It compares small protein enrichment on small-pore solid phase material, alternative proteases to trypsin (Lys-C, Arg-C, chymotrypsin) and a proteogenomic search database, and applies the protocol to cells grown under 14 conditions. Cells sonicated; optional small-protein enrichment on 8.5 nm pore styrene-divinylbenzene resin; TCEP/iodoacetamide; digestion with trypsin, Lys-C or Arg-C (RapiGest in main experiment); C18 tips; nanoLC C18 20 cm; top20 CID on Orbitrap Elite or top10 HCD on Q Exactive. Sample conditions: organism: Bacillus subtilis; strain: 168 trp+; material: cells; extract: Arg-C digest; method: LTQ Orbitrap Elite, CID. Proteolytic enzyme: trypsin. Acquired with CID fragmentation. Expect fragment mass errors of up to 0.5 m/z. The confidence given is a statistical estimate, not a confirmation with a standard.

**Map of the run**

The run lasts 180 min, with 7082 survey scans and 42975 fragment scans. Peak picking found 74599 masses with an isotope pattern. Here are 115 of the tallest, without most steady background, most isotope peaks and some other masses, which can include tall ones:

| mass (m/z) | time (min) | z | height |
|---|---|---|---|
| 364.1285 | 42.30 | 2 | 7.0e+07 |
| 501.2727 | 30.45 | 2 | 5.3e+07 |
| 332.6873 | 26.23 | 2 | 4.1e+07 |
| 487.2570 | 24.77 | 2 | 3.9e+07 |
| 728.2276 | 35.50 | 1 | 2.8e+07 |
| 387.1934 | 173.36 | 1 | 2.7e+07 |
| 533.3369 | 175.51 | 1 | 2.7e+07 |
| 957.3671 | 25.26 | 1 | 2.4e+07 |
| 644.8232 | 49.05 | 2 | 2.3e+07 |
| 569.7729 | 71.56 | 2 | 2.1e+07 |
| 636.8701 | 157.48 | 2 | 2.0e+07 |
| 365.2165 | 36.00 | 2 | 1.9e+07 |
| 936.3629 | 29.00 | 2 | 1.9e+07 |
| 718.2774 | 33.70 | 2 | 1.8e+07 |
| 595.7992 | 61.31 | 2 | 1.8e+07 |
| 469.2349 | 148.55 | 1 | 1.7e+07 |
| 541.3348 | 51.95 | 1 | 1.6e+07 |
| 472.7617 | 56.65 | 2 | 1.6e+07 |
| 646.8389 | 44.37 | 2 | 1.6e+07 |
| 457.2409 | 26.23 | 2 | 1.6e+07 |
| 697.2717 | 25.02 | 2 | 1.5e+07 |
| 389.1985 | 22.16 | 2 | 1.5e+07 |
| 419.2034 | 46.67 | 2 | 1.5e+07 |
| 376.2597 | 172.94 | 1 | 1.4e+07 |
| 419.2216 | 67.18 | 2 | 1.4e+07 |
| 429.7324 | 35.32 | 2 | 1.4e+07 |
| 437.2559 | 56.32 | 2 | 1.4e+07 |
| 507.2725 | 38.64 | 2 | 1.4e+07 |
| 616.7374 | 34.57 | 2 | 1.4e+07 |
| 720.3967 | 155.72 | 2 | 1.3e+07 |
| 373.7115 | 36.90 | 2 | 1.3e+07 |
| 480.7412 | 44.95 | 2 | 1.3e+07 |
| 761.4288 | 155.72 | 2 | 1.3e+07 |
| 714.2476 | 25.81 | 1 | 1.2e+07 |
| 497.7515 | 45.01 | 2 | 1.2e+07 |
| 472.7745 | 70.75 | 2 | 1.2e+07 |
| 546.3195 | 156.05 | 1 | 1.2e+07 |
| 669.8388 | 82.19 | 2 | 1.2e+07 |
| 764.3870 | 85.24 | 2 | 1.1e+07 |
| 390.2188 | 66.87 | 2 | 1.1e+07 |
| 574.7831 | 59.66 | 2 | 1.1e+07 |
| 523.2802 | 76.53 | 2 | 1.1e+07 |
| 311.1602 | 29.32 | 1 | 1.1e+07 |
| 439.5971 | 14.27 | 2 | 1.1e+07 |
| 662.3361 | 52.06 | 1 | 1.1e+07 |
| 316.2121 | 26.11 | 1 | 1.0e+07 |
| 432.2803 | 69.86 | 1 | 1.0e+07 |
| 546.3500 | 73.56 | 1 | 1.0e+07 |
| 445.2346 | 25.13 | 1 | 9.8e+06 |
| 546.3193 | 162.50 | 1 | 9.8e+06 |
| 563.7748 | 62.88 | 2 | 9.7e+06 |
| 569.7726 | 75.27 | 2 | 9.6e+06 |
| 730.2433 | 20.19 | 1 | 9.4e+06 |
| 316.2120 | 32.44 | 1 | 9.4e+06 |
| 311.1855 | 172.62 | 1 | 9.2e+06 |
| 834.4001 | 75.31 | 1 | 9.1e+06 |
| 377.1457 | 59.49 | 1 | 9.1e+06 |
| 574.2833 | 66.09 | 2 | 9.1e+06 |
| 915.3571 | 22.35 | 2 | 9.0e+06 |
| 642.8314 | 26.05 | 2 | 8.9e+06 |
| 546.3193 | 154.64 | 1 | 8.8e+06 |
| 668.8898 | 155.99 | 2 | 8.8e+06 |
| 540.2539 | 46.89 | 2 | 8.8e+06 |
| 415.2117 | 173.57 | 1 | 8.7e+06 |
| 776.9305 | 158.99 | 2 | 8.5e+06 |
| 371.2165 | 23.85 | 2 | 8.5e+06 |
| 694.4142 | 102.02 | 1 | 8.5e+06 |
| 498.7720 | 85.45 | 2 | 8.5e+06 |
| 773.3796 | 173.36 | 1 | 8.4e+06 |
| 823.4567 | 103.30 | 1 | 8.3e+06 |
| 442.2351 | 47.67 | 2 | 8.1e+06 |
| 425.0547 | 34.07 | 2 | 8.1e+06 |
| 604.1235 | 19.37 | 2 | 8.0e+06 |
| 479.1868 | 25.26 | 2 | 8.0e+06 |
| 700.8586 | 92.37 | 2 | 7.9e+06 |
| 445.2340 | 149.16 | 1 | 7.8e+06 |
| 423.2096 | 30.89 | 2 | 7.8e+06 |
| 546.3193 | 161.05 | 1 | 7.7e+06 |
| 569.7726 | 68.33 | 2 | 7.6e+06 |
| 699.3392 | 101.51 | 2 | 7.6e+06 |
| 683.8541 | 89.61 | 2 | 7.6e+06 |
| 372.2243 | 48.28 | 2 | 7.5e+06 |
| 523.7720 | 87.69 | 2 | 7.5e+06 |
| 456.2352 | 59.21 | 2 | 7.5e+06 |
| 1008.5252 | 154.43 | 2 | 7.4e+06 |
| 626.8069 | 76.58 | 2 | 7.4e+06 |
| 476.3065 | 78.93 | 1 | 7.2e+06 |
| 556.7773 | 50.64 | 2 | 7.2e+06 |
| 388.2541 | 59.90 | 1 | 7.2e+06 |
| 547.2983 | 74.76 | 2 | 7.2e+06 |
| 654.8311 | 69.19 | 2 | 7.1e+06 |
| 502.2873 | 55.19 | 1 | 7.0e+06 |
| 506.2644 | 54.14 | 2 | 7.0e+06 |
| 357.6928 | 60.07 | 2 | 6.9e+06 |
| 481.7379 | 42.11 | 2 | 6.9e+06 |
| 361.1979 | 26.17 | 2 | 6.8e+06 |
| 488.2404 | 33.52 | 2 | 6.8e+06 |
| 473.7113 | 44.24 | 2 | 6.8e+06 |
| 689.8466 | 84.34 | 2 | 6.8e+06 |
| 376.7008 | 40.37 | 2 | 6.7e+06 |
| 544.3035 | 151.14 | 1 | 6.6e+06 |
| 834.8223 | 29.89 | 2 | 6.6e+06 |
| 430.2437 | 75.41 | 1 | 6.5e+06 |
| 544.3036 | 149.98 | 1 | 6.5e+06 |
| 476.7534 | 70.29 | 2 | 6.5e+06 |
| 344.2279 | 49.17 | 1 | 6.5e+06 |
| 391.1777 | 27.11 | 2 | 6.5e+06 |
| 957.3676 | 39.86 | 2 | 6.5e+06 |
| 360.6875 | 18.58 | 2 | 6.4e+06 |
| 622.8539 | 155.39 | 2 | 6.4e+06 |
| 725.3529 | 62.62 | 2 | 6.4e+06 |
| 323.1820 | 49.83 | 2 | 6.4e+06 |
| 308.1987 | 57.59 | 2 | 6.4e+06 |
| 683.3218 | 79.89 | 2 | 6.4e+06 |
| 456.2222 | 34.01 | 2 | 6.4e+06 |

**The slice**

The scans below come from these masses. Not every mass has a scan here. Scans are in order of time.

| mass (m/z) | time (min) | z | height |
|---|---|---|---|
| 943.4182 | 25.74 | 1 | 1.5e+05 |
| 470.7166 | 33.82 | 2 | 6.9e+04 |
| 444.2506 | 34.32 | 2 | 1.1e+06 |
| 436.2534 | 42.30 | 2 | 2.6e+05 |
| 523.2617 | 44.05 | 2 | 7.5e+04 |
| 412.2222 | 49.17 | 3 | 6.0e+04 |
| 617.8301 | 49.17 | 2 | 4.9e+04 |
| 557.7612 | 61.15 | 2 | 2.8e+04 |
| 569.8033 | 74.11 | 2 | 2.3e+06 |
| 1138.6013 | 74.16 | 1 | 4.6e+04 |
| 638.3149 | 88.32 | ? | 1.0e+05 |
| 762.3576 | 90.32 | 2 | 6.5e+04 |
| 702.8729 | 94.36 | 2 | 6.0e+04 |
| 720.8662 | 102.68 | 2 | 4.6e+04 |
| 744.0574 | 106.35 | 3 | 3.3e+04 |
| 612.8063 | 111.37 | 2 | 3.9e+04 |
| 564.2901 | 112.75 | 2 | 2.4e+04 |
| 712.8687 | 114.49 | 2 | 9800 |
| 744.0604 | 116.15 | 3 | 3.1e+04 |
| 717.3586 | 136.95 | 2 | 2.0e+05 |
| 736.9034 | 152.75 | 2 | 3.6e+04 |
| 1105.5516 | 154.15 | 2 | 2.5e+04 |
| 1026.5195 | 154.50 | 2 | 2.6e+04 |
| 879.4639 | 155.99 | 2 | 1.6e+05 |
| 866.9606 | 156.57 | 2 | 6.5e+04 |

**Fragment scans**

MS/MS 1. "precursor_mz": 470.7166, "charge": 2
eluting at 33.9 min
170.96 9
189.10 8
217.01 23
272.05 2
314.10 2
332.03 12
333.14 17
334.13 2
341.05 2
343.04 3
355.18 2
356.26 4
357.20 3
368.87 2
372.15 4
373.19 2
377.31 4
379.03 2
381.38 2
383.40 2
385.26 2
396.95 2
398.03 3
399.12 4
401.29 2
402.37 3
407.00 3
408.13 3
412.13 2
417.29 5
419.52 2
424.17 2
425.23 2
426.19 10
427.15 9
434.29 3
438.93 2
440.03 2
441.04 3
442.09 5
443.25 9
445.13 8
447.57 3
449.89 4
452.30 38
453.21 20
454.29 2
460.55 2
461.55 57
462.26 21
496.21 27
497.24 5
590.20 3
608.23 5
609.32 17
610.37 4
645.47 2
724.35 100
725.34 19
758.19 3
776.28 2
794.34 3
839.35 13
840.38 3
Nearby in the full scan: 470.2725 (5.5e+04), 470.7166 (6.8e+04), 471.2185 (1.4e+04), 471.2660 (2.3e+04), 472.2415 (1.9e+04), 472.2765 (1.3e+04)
Peak assignments:
mz,ion
333.14,y3
496.21,y4
609.32,y5
724.35,y6
839.35,y7
217.01,b2
332.03,b3
445.13,b4
608.23,b5
794.34,b7
314.10,b3-H2O
590.20,b5-H2O
776.28,b7-H2O
189.10,a2
461.55,prec-H2O^2
497.24,y4 M+1
610.37,y5 M+1
725.34,y6 M+1
840.38,y7 M+1
Suggested sequence: TDDLYGEK [near certain, 99%]

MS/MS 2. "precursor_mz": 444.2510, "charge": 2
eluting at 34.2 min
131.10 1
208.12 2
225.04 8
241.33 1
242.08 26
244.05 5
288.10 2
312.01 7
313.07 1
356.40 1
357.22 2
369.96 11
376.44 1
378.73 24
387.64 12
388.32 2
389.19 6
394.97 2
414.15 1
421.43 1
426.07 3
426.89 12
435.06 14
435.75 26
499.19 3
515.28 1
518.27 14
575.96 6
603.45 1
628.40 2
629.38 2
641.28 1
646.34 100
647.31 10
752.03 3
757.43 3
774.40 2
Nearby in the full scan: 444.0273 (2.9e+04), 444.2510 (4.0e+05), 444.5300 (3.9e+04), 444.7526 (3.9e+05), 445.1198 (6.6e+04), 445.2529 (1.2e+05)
Peak assignments:
mz,ion
389.19,y3
518.27,y4
646.34,y5
774.40,y6
387.64,y6^2
242.08,b2
499.19,b4
757.43,y6-NH3
225.04,b2-NH3
378.73,b6^2 or y6-H2O^2
435.06,prec-H2O^2
647.31,y5 M+1
Suggested sequence: IQQETRL [near certain, 99%]

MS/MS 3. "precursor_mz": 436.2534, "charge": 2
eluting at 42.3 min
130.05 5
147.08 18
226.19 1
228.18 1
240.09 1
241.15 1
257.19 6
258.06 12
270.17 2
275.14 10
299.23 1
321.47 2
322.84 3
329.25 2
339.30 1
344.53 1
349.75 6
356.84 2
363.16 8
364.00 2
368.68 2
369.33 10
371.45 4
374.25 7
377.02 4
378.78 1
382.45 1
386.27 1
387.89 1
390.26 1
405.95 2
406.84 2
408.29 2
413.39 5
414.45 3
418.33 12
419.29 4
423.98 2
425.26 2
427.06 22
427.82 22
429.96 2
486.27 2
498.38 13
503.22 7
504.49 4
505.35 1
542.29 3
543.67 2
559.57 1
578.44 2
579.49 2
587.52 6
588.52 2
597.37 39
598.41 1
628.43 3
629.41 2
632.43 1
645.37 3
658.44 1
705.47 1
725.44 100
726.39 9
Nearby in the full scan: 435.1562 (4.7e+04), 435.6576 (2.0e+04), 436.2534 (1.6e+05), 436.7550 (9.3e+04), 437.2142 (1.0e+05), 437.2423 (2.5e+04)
Peak assignments:
mz,ion
147.08,y1
275.14,y2
374.25,y3
503.22,y4
369.33,b3
498.38,b4
597.37,b5
725.44,b6
130.05,y1-NH3
257.19,y2-H2O
258.06,y2-NH3
486.27,y4-NH3
579.49,b5-H2O
427.06,prec-H2O^2
598.41,b5 M+1
726.39,b6 M+1
Suggested sequence: RLVEVQQ [near certain, 98%]

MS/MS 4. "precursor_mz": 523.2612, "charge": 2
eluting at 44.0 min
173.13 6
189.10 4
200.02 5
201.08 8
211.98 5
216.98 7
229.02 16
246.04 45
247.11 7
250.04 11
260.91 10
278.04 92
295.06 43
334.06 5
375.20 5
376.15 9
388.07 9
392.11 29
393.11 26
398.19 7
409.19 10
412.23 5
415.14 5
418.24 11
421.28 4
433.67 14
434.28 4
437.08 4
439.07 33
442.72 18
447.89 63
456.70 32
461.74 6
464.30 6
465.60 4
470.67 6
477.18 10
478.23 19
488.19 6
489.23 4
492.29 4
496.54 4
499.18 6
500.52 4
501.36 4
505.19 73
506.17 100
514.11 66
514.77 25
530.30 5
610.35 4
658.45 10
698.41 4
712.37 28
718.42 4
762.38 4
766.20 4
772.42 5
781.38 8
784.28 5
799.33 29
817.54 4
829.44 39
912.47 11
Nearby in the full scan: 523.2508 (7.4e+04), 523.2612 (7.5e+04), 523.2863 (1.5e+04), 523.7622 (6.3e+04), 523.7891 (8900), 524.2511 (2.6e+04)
Peak assignments:
mz,ion
247.11,y2
334.06,y3
530.30,y5
658.45,y6
772.42,y7
829.44,y8
216.98,b2
388.07,b4
712.37,b7
799.33,b8
912.47,b9
229.02,y2-H2O
499.18,b5-NH3
781.38,b8-H2O
189.10,a2
246.04,a3
456.70,b9^2 or y9-H2O^2
514.11,prec-H2O^2
Suggested sequence: DTGNKPVSLD [near certain, 99%]

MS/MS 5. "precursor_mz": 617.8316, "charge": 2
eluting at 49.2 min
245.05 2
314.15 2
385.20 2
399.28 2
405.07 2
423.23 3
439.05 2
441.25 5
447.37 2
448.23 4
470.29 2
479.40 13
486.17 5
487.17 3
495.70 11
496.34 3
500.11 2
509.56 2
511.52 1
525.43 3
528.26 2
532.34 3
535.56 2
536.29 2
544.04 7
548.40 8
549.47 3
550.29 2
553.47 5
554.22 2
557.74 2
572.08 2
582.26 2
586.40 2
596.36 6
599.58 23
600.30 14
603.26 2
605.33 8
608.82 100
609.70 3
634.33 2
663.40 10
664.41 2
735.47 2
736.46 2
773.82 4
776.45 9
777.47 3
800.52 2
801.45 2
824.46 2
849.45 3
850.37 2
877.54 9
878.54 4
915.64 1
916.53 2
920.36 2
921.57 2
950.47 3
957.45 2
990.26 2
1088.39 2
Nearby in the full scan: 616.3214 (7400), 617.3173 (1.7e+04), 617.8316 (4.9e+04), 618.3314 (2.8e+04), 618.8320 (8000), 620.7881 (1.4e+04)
Peak assignments:
mz,ion
548.40,y5
663.40,y6
776.45,y7
877.54,y8
495.70,y9^2
553.47,y10^2
441.25,b4-H2O
608.82,prec-H2O^2
549.47,y5 M+1
664.41,y6 M+1
777.47,y7 M+1
878.54,y8 M+1
Suggested sequence: EDLTLDTAKTK [near certain, 99%]

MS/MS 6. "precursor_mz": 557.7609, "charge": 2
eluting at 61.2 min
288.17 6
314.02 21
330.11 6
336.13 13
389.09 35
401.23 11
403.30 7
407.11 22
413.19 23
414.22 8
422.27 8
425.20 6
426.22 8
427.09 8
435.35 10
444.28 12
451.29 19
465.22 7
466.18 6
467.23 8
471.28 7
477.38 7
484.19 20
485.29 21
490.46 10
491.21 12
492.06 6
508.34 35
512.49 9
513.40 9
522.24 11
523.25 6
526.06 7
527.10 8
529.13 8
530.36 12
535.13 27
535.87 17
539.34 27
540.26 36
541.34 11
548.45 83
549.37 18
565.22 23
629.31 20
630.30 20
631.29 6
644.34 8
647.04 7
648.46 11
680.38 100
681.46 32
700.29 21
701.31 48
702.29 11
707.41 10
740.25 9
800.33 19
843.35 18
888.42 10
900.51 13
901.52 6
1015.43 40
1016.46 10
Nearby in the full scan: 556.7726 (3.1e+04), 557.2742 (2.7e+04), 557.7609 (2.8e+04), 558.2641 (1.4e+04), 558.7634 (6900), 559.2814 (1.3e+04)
Peak assignments:
mz,ion
288.17,y2
451.29,y3
565.22,y4
680.38,y5
843.35,y6
422.27,y6^2
900.51,y7
1015.43,y8
508.34,y8^2
522.24,a5
548.45,prec-H2O^2
681.46,y5 M+1
901.52,y7 M+1
1016.46,y8 M+1
Suggested sequence: VDGYDNYIR [near certain, 99%]

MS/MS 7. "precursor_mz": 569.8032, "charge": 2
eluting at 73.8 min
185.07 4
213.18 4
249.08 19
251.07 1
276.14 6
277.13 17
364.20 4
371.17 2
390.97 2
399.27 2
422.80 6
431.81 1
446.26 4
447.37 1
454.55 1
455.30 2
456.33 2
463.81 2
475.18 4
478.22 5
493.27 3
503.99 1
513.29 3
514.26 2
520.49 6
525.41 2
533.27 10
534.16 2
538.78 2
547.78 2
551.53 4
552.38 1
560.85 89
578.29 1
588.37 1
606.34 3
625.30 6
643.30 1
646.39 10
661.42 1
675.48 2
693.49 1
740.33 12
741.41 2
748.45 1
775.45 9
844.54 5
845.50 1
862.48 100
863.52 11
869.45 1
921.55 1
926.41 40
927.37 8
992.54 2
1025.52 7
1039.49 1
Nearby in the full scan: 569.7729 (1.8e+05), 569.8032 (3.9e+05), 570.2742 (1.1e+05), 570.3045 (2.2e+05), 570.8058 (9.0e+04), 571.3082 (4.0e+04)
Peak assignments:
mz,ion
446.26,y4
533.27,y5
646.39,y6
775.45,y7
862.48,y8
1025.52,y9
513.29,y9^2
277.13,b2
364.20,b3
493.27,b4
606.34,b5
992.54,b9
844.54,y8-H2O
422.80,y8-H2O^2
475.18,b4-H2O
249.08,a2
560.85,prec-H2O^2
447.37,y4 M+1
534.16,y5 M+1
863.52,y8 M+1
Suggested sequence: IYSEISEVAK [near certain, 99%]

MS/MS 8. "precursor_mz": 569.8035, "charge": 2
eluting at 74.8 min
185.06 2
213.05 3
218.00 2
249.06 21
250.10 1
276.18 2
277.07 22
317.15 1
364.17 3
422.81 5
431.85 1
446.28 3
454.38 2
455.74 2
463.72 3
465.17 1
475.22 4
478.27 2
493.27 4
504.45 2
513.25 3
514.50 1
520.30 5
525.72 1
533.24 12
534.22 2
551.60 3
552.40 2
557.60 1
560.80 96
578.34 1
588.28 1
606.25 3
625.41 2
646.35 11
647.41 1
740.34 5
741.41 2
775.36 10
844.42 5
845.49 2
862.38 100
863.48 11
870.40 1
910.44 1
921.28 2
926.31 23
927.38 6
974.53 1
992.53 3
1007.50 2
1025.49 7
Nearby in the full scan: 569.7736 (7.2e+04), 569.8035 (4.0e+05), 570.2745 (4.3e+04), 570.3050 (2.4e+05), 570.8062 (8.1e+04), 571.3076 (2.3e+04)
Same precursor as scan 7. The peaks in common include scan 7's b9, y4, y5, y6, y7, y8, y9 and y9^2.
Peak assignments:
mz,ion
317.15,y3
446.28,y4
533.24,y5
646.35,y6
775.36,y7
862.38,y8
1025.49,y9
513.25,y9^2
277.07,b2
364.17,b3
493.27,b4
606.25,b5
992.53,b9
844.42,y8-H2O
422.81,y8-H2O^2
1007.50,y9-H2O
475.22,b4-H2O
249.06,a2
560.80,prec-H2O^2
534.22,y5 M+1
647.41,y6 M+1
863.48,y8 M+1
Suggested sequence: IYSEISEVAK [near certain, 99%]

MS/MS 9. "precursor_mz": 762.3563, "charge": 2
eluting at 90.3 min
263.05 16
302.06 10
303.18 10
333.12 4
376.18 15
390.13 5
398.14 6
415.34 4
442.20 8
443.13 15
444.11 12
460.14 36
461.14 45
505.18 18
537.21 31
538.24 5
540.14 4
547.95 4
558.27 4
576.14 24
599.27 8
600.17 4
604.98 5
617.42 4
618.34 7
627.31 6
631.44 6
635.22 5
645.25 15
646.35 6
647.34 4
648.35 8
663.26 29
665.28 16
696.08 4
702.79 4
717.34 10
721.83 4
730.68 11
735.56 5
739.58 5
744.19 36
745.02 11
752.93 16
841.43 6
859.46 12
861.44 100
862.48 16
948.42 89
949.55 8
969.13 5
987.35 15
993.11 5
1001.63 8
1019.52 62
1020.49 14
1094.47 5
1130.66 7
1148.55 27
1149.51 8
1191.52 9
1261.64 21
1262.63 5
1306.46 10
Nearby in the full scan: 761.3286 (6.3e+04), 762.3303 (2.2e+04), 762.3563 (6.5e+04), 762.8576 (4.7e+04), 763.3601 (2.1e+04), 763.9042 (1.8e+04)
Peak assignments:
mz,ion
333.12,y3
537.21,y5
665.28,y6
861.44,y8
948.42,y9
1019.52,y10
1148.55,y11
1261.64,y12
631.44,y12^2
263.05,b2
376.18,b3
505.18,b4
576.14,b5
663.26,b6
859.46,b8
987.35,b9
1191.52,b11
1306.46,b12
648.35,y6-NH3
1001.63,y10-H2O
1130.66,y11-H2O
558.27,b5-H2O
645.25,b6-H2O
841.43,b8-H2O
635.22,a6
538.24,y5 M+1
646.35,b6-H2O M+1
862.48,y8 M+1
949.55,y9 M+1
1020.49,y10 M+1
1149.51,y11 M+1
1262.63,y12 M+1
Suggested sequence: DM[+15.9949]LEASPVQGFDAK [near certain, 99%]

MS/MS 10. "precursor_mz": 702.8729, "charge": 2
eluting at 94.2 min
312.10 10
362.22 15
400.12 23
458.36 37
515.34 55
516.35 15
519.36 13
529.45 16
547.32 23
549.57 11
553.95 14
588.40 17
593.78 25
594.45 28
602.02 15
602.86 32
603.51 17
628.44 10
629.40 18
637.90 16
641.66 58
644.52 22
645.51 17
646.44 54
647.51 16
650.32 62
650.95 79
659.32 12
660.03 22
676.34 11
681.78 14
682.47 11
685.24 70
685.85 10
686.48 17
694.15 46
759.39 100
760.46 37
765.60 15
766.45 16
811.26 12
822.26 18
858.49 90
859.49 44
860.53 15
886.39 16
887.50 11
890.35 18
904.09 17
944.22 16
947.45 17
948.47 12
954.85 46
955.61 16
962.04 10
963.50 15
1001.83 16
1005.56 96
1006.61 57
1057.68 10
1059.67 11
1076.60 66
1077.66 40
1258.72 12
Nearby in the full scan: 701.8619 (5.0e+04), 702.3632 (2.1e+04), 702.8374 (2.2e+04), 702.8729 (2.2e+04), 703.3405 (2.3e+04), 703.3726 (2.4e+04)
Peak assignments:
mz,ion
458.36,y4
515.34,y5
644.52,y6
759.39,y7
858.49,y8
1005.56,y9
1076.60,y10
602.86,y11^2
400.12,b4
547.32,b5
890.35,b8
947.45,b9
1258.72,b12
312.10,b3-NH3
628.44,b6-H2O
629.40,b6-NH3
519.36,a5
646.44,b6 or y12^2
694.15,prec-H2O^2
516.35,y5 M+1
760.46,y7 M+1
859.49,y8 M+1
948.47,b9 M+1
1006.61,y9 M+1
1077.66,y10 M+1
Suggested sequence: ISQAFVDEGPTLK [near certain, 99%]

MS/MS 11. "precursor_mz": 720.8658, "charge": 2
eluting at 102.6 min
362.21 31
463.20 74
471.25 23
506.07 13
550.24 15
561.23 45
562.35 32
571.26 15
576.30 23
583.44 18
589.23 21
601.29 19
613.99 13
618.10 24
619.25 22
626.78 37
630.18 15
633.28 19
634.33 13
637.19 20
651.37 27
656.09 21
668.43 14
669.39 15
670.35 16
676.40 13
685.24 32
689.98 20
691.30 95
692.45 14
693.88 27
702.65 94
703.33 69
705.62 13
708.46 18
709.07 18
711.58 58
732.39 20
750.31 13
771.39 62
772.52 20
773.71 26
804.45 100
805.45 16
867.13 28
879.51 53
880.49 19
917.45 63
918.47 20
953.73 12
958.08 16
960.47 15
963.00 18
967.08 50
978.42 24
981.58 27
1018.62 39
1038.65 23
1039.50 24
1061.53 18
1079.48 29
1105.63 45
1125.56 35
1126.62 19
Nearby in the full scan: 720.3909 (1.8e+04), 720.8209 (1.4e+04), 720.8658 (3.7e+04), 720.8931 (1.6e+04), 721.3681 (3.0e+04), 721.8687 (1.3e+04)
Peak assignments:
mz,ion
362.21,y3
463.20,y4
576.30,y5
691.30,y6
804.45,y7
917.45,y8
1018.62,y9
1105.63,y10
626.78,y11^2
670.35,y12^2
637.19,b6
750.31,b7
978.42,b9
1079.48,b10
732.39,b7-H2O
960.47,b9-H2O
1061.53,b10-H2O
711.58,prec-H2O^2
692.45,y6 M+1
805.45,y7 M+1
918.47,y8 M+1
Suggested sequence: TSM[+15.9949]STLLDLTSQK [near certain, 99%]

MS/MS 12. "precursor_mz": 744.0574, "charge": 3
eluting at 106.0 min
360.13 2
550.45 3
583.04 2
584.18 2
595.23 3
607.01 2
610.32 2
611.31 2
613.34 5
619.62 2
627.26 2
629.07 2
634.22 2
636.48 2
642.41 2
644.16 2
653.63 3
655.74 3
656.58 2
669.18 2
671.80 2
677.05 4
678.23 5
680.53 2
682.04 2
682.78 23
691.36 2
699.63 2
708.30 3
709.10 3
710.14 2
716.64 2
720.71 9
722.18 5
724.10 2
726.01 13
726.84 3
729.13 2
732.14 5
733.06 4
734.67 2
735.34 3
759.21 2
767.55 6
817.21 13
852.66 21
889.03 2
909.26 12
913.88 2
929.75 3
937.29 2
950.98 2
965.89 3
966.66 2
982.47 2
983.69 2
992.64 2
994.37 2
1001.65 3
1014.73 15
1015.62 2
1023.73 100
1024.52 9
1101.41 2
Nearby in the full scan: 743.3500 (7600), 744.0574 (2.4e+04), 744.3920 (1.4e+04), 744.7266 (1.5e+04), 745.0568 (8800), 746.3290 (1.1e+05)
Peak assignments:
mz,ion
767.55,y13^2
817.21,y14^2
852.66,y15^2
909.26,y16^2
1023.73,y18^2
682.78,y18^3
720.71,y19^3
1014.73,y18-H2O^2
Suggested sequence: AIDNLAVNLSNEN[+0.9840]KKSEIEK [long shot, 35%] / AIDNLAVNLSN[+0.9840]ENKKSEIEK [long shot, 35%] / AIDNLAVN[+0.9840]LSNENKKSEIEK [long shot, 10%] / something else [long shot, 20%]
The peaks do not settle the modification site.

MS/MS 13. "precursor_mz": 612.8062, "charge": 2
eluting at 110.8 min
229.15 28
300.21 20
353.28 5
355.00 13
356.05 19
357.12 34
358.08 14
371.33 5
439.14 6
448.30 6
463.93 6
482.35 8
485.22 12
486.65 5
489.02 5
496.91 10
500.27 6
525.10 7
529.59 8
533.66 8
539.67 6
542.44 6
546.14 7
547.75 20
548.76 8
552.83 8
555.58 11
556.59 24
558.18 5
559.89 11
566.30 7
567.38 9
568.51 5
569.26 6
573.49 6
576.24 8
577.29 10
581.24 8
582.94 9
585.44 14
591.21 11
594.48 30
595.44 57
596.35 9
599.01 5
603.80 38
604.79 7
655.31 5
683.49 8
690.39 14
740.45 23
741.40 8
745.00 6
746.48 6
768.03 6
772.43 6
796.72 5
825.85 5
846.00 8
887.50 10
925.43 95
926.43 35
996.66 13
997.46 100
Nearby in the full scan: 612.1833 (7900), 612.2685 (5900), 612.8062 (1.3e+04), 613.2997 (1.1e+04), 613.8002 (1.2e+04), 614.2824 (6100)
Peak assignments:
mz,ion
439.14,y3
740.45,y6
925.43,y8
300.21,b2
357.12,b3
485.22,b4
569.26,y4-NH3
603.80,prec-H2O^2
741.40,y6 M+1
926.43,y8 M+1
Suggested sequence: LWGQGPFYEK [near certain, 99%]

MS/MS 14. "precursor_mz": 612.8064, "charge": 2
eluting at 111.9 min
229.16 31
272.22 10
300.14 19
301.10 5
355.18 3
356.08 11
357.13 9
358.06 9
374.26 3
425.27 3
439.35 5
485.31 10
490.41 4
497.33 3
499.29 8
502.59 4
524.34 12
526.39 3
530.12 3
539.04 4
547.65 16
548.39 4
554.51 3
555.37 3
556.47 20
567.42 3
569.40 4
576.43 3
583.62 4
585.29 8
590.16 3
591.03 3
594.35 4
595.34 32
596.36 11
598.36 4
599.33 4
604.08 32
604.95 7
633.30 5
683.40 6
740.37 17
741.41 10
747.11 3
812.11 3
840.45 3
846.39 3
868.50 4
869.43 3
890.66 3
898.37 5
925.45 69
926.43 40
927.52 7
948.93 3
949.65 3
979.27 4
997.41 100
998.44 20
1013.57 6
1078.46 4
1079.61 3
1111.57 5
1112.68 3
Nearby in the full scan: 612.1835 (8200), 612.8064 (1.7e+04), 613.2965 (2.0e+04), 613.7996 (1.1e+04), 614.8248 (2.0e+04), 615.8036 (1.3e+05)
Same precursor as scan 13. Shared peaks include scan 13's b2, b4, y3, y6 and y8.
Peak assignments:
mz,ion
439.35,y3
683.40,y5
740.37,y6
868.50,y7
925.45,y8
1111.57,y9
556.47,y9^2
300.14,b2
485.31,b4
1078.46,b9
524.34,b5-H2O
272.22,a2
604.08,prec-H2O^2
741.41,y6 M+1
869.43,y7 M+1
926.43,y8 M+1
1079.61,b9 M+1
1112.68,y9 M+1
Suggested sequence: LWGQGPFYEK [near certain, 99%]

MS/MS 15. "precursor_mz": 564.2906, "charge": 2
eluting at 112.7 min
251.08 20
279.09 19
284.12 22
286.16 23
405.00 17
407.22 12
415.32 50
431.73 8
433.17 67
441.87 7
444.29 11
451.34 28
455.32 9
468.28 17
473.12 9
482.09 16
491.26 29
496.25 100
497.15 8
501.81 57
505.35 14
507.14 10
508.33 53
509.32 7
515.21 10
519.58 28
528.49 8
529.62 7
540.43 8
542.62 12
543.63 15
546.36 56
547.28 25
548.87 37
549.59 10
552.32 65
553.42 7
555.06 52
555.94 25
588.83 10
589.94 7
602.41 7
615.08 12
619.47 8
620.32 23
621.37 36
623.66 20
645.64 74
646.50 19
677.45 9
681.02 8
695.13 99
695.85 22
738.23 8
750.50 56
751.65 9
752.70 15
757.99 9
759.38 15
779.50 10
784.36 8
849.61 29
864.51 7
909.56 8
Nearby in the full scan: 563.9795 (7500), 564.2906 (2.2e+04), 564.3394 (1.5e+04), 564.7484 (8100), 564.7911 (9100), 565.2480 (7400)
Peak assignments:
mz,ion
451.34,y3
508.33,y4
621.37,y5
750.50,y6
849.61,y7
279.09,b2
620.32,b5
677.45,b6
602.41,b5-H2O
251.08,a2
555.06,prec-H2O^2
509.32,y4 M+1
751.65,y6 M+1
Suggested sequence: N[+0.9840]YVELGYIR [near certain, 98%]

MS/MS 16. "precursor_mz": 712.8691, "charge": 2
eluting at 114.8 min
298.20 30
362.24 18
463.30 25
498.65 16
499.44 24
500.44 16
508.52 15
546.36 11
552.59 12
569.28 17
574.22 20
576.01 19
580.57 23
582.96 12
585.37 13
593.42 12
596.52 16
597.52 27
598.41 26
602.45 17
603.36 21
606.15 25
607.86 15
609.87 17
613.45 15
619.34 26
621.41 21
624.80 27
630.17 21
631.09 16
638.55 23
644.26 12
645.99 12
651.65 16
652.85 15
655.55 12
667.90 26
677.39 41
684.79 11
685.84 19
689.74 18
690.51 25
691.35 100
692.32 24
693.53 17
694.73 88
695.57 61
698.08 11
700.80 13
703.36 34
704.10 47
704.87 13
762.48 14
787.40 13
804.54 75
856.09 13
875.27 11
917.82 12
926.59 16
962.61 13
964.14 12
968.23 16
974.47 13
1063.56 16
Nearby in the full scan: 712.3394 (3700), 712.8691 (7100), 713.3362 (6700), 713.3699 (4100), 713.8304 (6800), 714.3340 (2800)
Relative to scan 11, the neutral mass is about 15.99 Da lighter. The peaks in common include scan 11's y3, y4, y6 and y7. Moved by the same mass: that scan's b6 to 621.41, b9 to 962.61, b10 to 1063.56.
Peak assignments:
mz,ion
362.24,y3
463.30,y4
691.35,y6
804.54,y7
621.41,b6
962.61,b9
1063.56,b10
603.36,b6-H2O
704.10,prec-H2O^2
692.32,y6 M+1
Suggested sequence: TSMSTLLDLTSQK [near certain, 99%]

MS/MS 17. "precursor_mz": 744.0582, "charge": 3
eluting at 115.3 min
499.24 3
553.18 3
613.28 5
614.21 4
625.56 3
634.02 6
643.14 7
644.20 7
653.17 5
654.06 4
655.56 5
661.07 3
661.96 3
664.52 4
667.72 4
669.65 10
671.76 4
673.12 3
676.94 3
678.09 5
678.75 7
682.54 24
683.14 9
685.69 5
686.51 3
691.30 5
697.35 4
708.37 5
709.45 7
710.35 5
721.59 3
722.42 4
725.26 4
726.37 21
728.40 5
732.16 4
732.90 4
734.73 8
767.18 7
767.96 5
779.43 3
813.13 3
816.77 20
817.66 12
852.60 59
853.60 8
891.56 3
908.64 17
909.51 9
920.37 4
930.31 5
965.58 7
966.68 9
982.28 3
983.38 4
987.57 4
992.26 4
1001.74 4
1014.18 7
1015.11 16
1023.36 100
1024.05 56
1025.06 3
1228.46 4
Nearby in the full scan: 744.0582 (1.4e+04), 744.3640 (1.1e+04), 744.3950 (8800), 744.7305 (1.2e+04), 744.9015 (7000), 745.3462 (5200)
Peak assignments:
mz,ion
816.77,y14^2
852.60,y15^2
1023.36,y18^2
683.14,y18^3
697.35,b7
Suggested sequence: AIDNLAVNLSNEN[+0.9840]KKSEIEK [long shot, 35%] / AIDNLAVNLSN[+0.9840]ENKKSEIEK [long shot, 25%] / AIDNLAVN[+0.9840]LSNENKKSEIEK [long shot, 10%] / something else [long shot, 30%]
The peaks do not settle the modification site.

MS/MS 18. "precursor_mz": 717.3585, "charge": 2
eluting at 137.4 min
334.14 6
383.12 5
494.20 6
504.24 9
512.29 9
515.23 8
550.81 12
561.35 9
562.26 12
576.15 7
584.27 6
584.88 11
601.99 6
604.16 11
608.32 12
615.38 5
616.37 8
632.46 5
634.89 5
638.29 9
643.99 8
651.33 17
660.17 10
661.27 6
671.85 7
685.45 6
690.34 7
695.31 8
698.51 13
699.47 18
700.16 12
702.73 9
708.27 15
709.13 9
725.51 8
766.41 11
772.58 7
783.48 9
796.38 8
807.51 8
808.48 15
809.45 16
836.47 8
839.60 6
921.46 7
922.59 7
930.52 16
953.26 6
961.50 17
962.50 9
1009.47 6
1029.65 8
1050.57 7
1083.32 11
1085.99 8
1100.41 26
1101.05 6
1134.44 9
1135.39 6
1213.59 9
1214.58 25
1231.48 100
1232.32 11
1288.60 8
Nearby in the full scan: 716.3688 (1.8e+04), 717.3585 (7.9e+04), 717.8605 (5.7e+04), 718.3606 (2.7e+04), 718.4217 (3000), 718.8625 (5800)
Peak assignments:
mz,ion
334.14,y3
504.24,y5
651.33,y6
783.48,b8
930.52,b9
1029.65,b10
1100.41,b11
1231.48,b12
766.41,b8-NH3
1213.59,b12-H2O
1214.58,b12-NH3
708.27,prec-H2O^2
1232.32,b12 M+1
Suggested sequence: VIDGNNGLFVAMPS [very likely, 90%]

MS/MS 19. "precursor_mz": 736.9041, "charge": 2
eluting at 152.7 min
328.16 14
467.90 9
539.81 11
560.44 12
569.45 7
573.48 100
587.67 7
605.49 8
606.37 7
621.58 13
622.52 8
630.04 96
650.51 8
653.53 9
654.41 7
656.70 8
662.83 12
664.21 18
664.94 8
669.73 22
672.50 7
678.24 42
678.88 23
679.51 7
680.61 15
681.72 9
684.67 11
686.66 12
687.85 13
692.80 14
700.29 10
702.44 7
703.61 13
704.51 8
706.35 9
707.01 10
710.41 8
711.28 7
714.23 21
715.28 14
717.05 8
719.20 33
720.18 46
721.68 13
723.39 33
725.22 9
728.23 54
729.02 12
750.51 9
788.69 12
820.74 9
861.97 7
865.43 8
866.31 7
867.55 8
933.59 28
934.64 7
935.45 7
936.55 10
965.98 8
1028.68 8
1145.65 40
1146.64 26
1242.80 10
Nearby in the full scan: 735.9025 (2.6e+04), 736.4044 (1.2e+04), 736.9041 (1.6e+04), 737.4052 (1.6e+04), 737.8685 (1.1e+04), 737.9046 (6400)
Peak assignments:
mz,ion
560.44,y5
723.39,y6
933.59,y8
1145.65,y10
573.48,y10^2
630.04,y11^2
679.51,y12^2
328.16,b3
750.51,b7
1242.80,b11
728.23,prec-H2O^2
934.64,y8 M+1
1146.64,y10 M+1
Suggested sequence: DVLPDPIYNSKLV [near certain, 99%]

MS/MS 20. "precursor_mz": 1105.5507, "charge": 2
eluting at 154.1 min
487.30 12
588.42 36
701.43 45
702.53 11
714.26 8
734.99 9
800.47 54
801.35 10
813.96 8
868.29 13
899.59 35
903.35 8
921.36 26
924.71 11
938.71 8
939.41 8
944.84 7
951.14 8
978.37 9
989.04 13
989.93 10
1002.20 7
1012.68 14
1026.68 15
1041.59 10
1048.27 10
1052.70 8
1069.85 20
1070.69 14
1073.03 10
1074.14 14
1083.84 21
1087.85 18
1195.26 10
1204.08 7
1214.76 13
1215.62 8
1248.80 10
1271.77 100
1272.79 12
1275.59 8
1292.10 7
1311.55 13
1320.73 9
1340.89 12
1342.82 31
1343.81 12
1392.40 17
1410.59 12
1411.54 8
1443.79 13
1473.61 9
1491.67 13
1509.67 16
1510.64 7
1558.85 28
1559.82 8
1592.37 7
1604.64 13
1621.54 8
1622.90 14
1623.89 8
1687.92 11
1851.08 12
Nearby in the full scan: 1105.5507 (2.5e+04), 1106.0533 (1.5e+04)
Peak assignments:
mz,ion
487.30,y5
588.42,y6
701.43,y7
800.47,y8
899.59,y9
1012.68,y10
1214.76,y12
1271.77,y13
1342.82,y14
1443.79,y15
1558.85,y16
1687.92,y17
1851.08,y18
1026.68,y20^2
868.29,b8
939.41,b9
1311.55,b13
1410.59,b14
1509.67,b15
1622.90,b16
921.36,b9-H2O
978.37,b10-H2O
1491.67,b15-H2O
702.53,y7 M+1
801.35,y8 M+1
1215.62,y12 M+1
1272.79,y13 M+1
1343.81,y14 M+1
1411.54,b14 M+1
1510.64,b15 M+1
1559.82,y16 M+1
1623.89,b16 M+1
Suggested sequence: GTSNYEDTAGSDIVVITAGIAR [near certain, 99%]

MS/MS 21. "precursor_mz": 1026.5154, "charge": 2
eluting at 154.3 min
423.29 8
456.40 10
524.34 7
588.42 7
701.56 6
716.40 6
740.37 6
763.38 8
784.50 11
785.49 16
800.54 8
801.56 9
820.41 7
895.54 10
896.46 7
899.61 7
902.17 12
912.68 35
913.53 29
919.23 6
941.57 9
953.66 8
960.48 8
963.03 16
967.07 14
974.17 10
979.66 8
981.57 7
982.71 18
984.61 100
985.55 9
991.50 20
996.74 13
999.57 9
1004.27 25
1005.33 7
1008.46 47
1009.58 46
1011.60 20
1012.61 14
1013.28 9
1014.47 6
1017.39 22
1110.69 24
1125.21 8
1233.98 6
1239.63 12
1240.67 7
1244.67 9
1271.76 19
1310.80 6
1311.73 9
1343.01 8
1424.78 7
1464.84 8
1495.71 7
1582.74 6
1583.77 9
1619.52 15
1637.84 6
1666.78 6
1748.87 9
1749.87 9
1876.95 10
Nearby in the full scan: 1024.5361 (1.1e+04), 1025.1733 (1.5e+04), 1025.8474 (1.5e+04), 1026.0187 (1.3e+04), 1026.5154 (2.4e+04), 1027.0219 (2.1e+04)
Relative to scan 20, this peptide measures about 158.07 Da lighter. Recurring here: scan 20's y6, y7, y8, y9, y13 and y14. Shifted by that mass: that scan's b16 to 1464.84 (b14 here).
Peak assignments:
mz,ion
588.42,y6
701.56,y7
800.54,y8
899.61,y9
1271.76,y13
1343.01,y14
1464.84,b14
1110.69,y11-NH3
974.17,y19-H2O^2
763.38,b7-H2O
820.41,b8-H2O
1017.39,prec-H2O^2
Suggested sequence: SNYEDTAGSDIVVITAGIAR [very likely, 90%]

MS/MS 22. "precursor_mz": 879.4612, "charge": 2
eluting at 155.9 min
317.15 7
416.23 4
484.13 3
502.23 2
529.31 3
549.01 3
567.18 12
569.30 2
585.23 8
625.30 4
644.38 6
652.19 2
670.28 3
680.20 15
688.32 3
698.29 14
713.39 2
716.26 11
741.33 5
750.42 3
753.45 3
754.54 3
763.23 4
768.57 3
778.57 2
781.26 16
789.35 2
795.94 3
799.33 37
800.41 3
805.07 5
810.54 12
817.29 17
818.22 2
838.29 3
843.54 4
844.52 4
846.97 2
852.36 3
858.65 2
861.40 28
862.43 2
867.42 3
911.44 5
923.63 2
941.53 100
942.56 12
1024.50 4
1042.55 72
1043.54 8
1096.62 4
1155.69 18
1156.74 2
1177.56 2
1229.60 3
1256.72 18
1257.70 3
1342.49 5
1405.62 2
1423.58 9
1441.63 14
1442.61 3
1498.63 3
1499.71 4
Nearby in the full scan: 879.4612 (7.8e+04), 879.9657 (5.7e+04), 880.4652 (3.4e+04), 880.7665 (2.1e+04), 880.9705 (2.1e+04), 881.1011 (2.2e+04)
Peak assignments:
mz,ion
317.15,y3
416.23,y4
529.31,y5
644.38,y6
941.53,y9
1042.55,y10
1155.69,y11
1256.72,y12
1499.71,y15
750.42,y15^2
502.23,b5
716.26,b7
817.29,b8
1229.60,b12
1342.49,b13
1441.63,b14
1498.63,b15
1024.50,y10-H2O
484.13,b5-H2O
585.23,b6-H2O
698.29,b7-H2O
799.33,b8-H2O
1423.58,b14-H2O
688.32,a7
789.35,a8
800.41,b8-H2O M+1
818.22,b8 M+1
942.56,y9 M+1
1043.54,y10 M+1
1156.74,y11 M+1
1257.70,y12 M+1
1442.61,b14 M+1
Suggested sequence: EEGGETLTPSLDLVGKI [near certain, 99%]

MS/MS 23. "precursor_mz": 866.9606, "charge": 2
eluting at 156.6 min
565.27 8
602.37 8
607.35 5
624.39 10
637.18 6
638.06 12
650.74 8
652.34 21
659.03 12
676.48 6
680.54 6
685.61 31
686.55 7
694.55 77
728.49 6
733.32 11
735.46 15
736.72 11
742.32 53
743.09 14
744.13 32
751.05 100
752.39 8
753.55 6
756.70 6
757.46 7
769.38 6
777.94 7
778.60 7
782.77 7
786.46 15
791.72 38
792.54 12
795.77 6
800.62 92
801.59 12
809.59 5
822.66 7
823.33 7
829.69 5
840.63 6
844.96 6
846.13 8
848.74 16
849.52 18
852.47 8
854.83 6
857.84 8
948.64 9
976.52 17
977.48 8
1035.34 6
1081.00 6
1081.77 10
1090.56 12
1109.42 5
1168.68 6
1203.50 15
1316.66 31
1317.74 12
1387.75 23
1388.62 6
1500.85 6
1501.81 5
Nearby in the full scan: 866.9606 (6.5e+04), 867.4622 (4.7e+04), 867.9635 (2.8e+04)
Peak assignments:
mz,ion
757.46,y7
1081.77,y10
1168.68,y11
565.27,b5
652.34,b6
976.52,b9
1090.56,b10
1203.50,b11
602.37,b11^2
1316.66,b12
659.03,b12^2
1387.75,b13
694.55,b13^2
1500.85,b14
751.05,b14^2
800.62,b15^2
852.47,y8-H2O
624.39,a6
857.84,prec-H2O^2
977.48,b9 M+1
1317.74,b12 M+1
1388.62,b13 M+1
1501.81,b14 M+1
Suggested sequence: TGYKDSPNLNLIALVD [near certain, 99%]

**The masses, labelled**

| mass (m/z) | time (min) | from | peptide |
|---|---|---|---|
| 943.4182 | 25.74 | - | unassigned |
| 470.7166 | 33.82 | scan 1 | TDDLYGEK |
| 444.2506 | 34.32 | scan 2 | IQQETRL |
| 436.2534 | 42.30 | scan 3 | RLVEVQQ |
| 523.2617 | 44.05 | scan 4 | DTGNKPVSLD |
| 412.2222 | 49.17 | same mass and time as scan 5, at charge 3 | EDLTLDTAKTK |
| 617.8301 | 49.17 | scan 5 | EDLTLDTAKTK |
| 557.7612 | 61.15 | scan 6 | VDGYDNYIR |
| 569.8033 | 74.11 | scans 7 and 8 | IYSEISEVAK |
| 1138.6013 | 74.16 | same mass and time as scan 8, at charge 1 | IYSEISEVAK |
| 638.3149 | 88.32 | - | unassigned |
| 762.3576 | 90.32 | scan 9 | DM[+15.9949]LEASPVQGFDAK |
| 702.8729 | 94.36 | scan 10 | ISQAFVDEGPTLK |
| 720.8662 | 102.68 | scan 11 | TSM[+15.9949]STLLDLTSQK |
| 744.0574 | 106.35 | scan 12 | AIDNLAVNLSNEN[+0.9840]KKSEIEK (only a guess) |
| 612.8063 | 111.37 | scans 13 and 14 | LWGQGPFYEK |
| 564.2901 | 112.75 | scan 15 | N[+0.9840]YVELGYIR |
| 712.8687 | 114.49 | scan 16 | TSMSTLLDLTSQK |
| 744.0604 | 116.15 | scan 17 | AIDNLAVNLSNEN[+0.9840]KKSEIEK (only a guess) |
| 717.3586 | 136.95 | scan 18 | VIDGNNGLFVAMPS |
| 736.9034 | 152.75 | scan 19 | DVLPDPIYNSKLV |
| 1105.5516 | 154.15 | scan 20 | GTSNYEDTAGSDIVVITAGIAR |
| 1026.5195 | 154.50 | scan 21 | SNYEDTAGSDIVVITAGIAR |
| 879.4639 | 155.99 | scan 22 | EEGGETLTPSLDLVGKI |
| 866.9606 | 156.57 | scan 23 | TGYKDSPNLNLIALVD |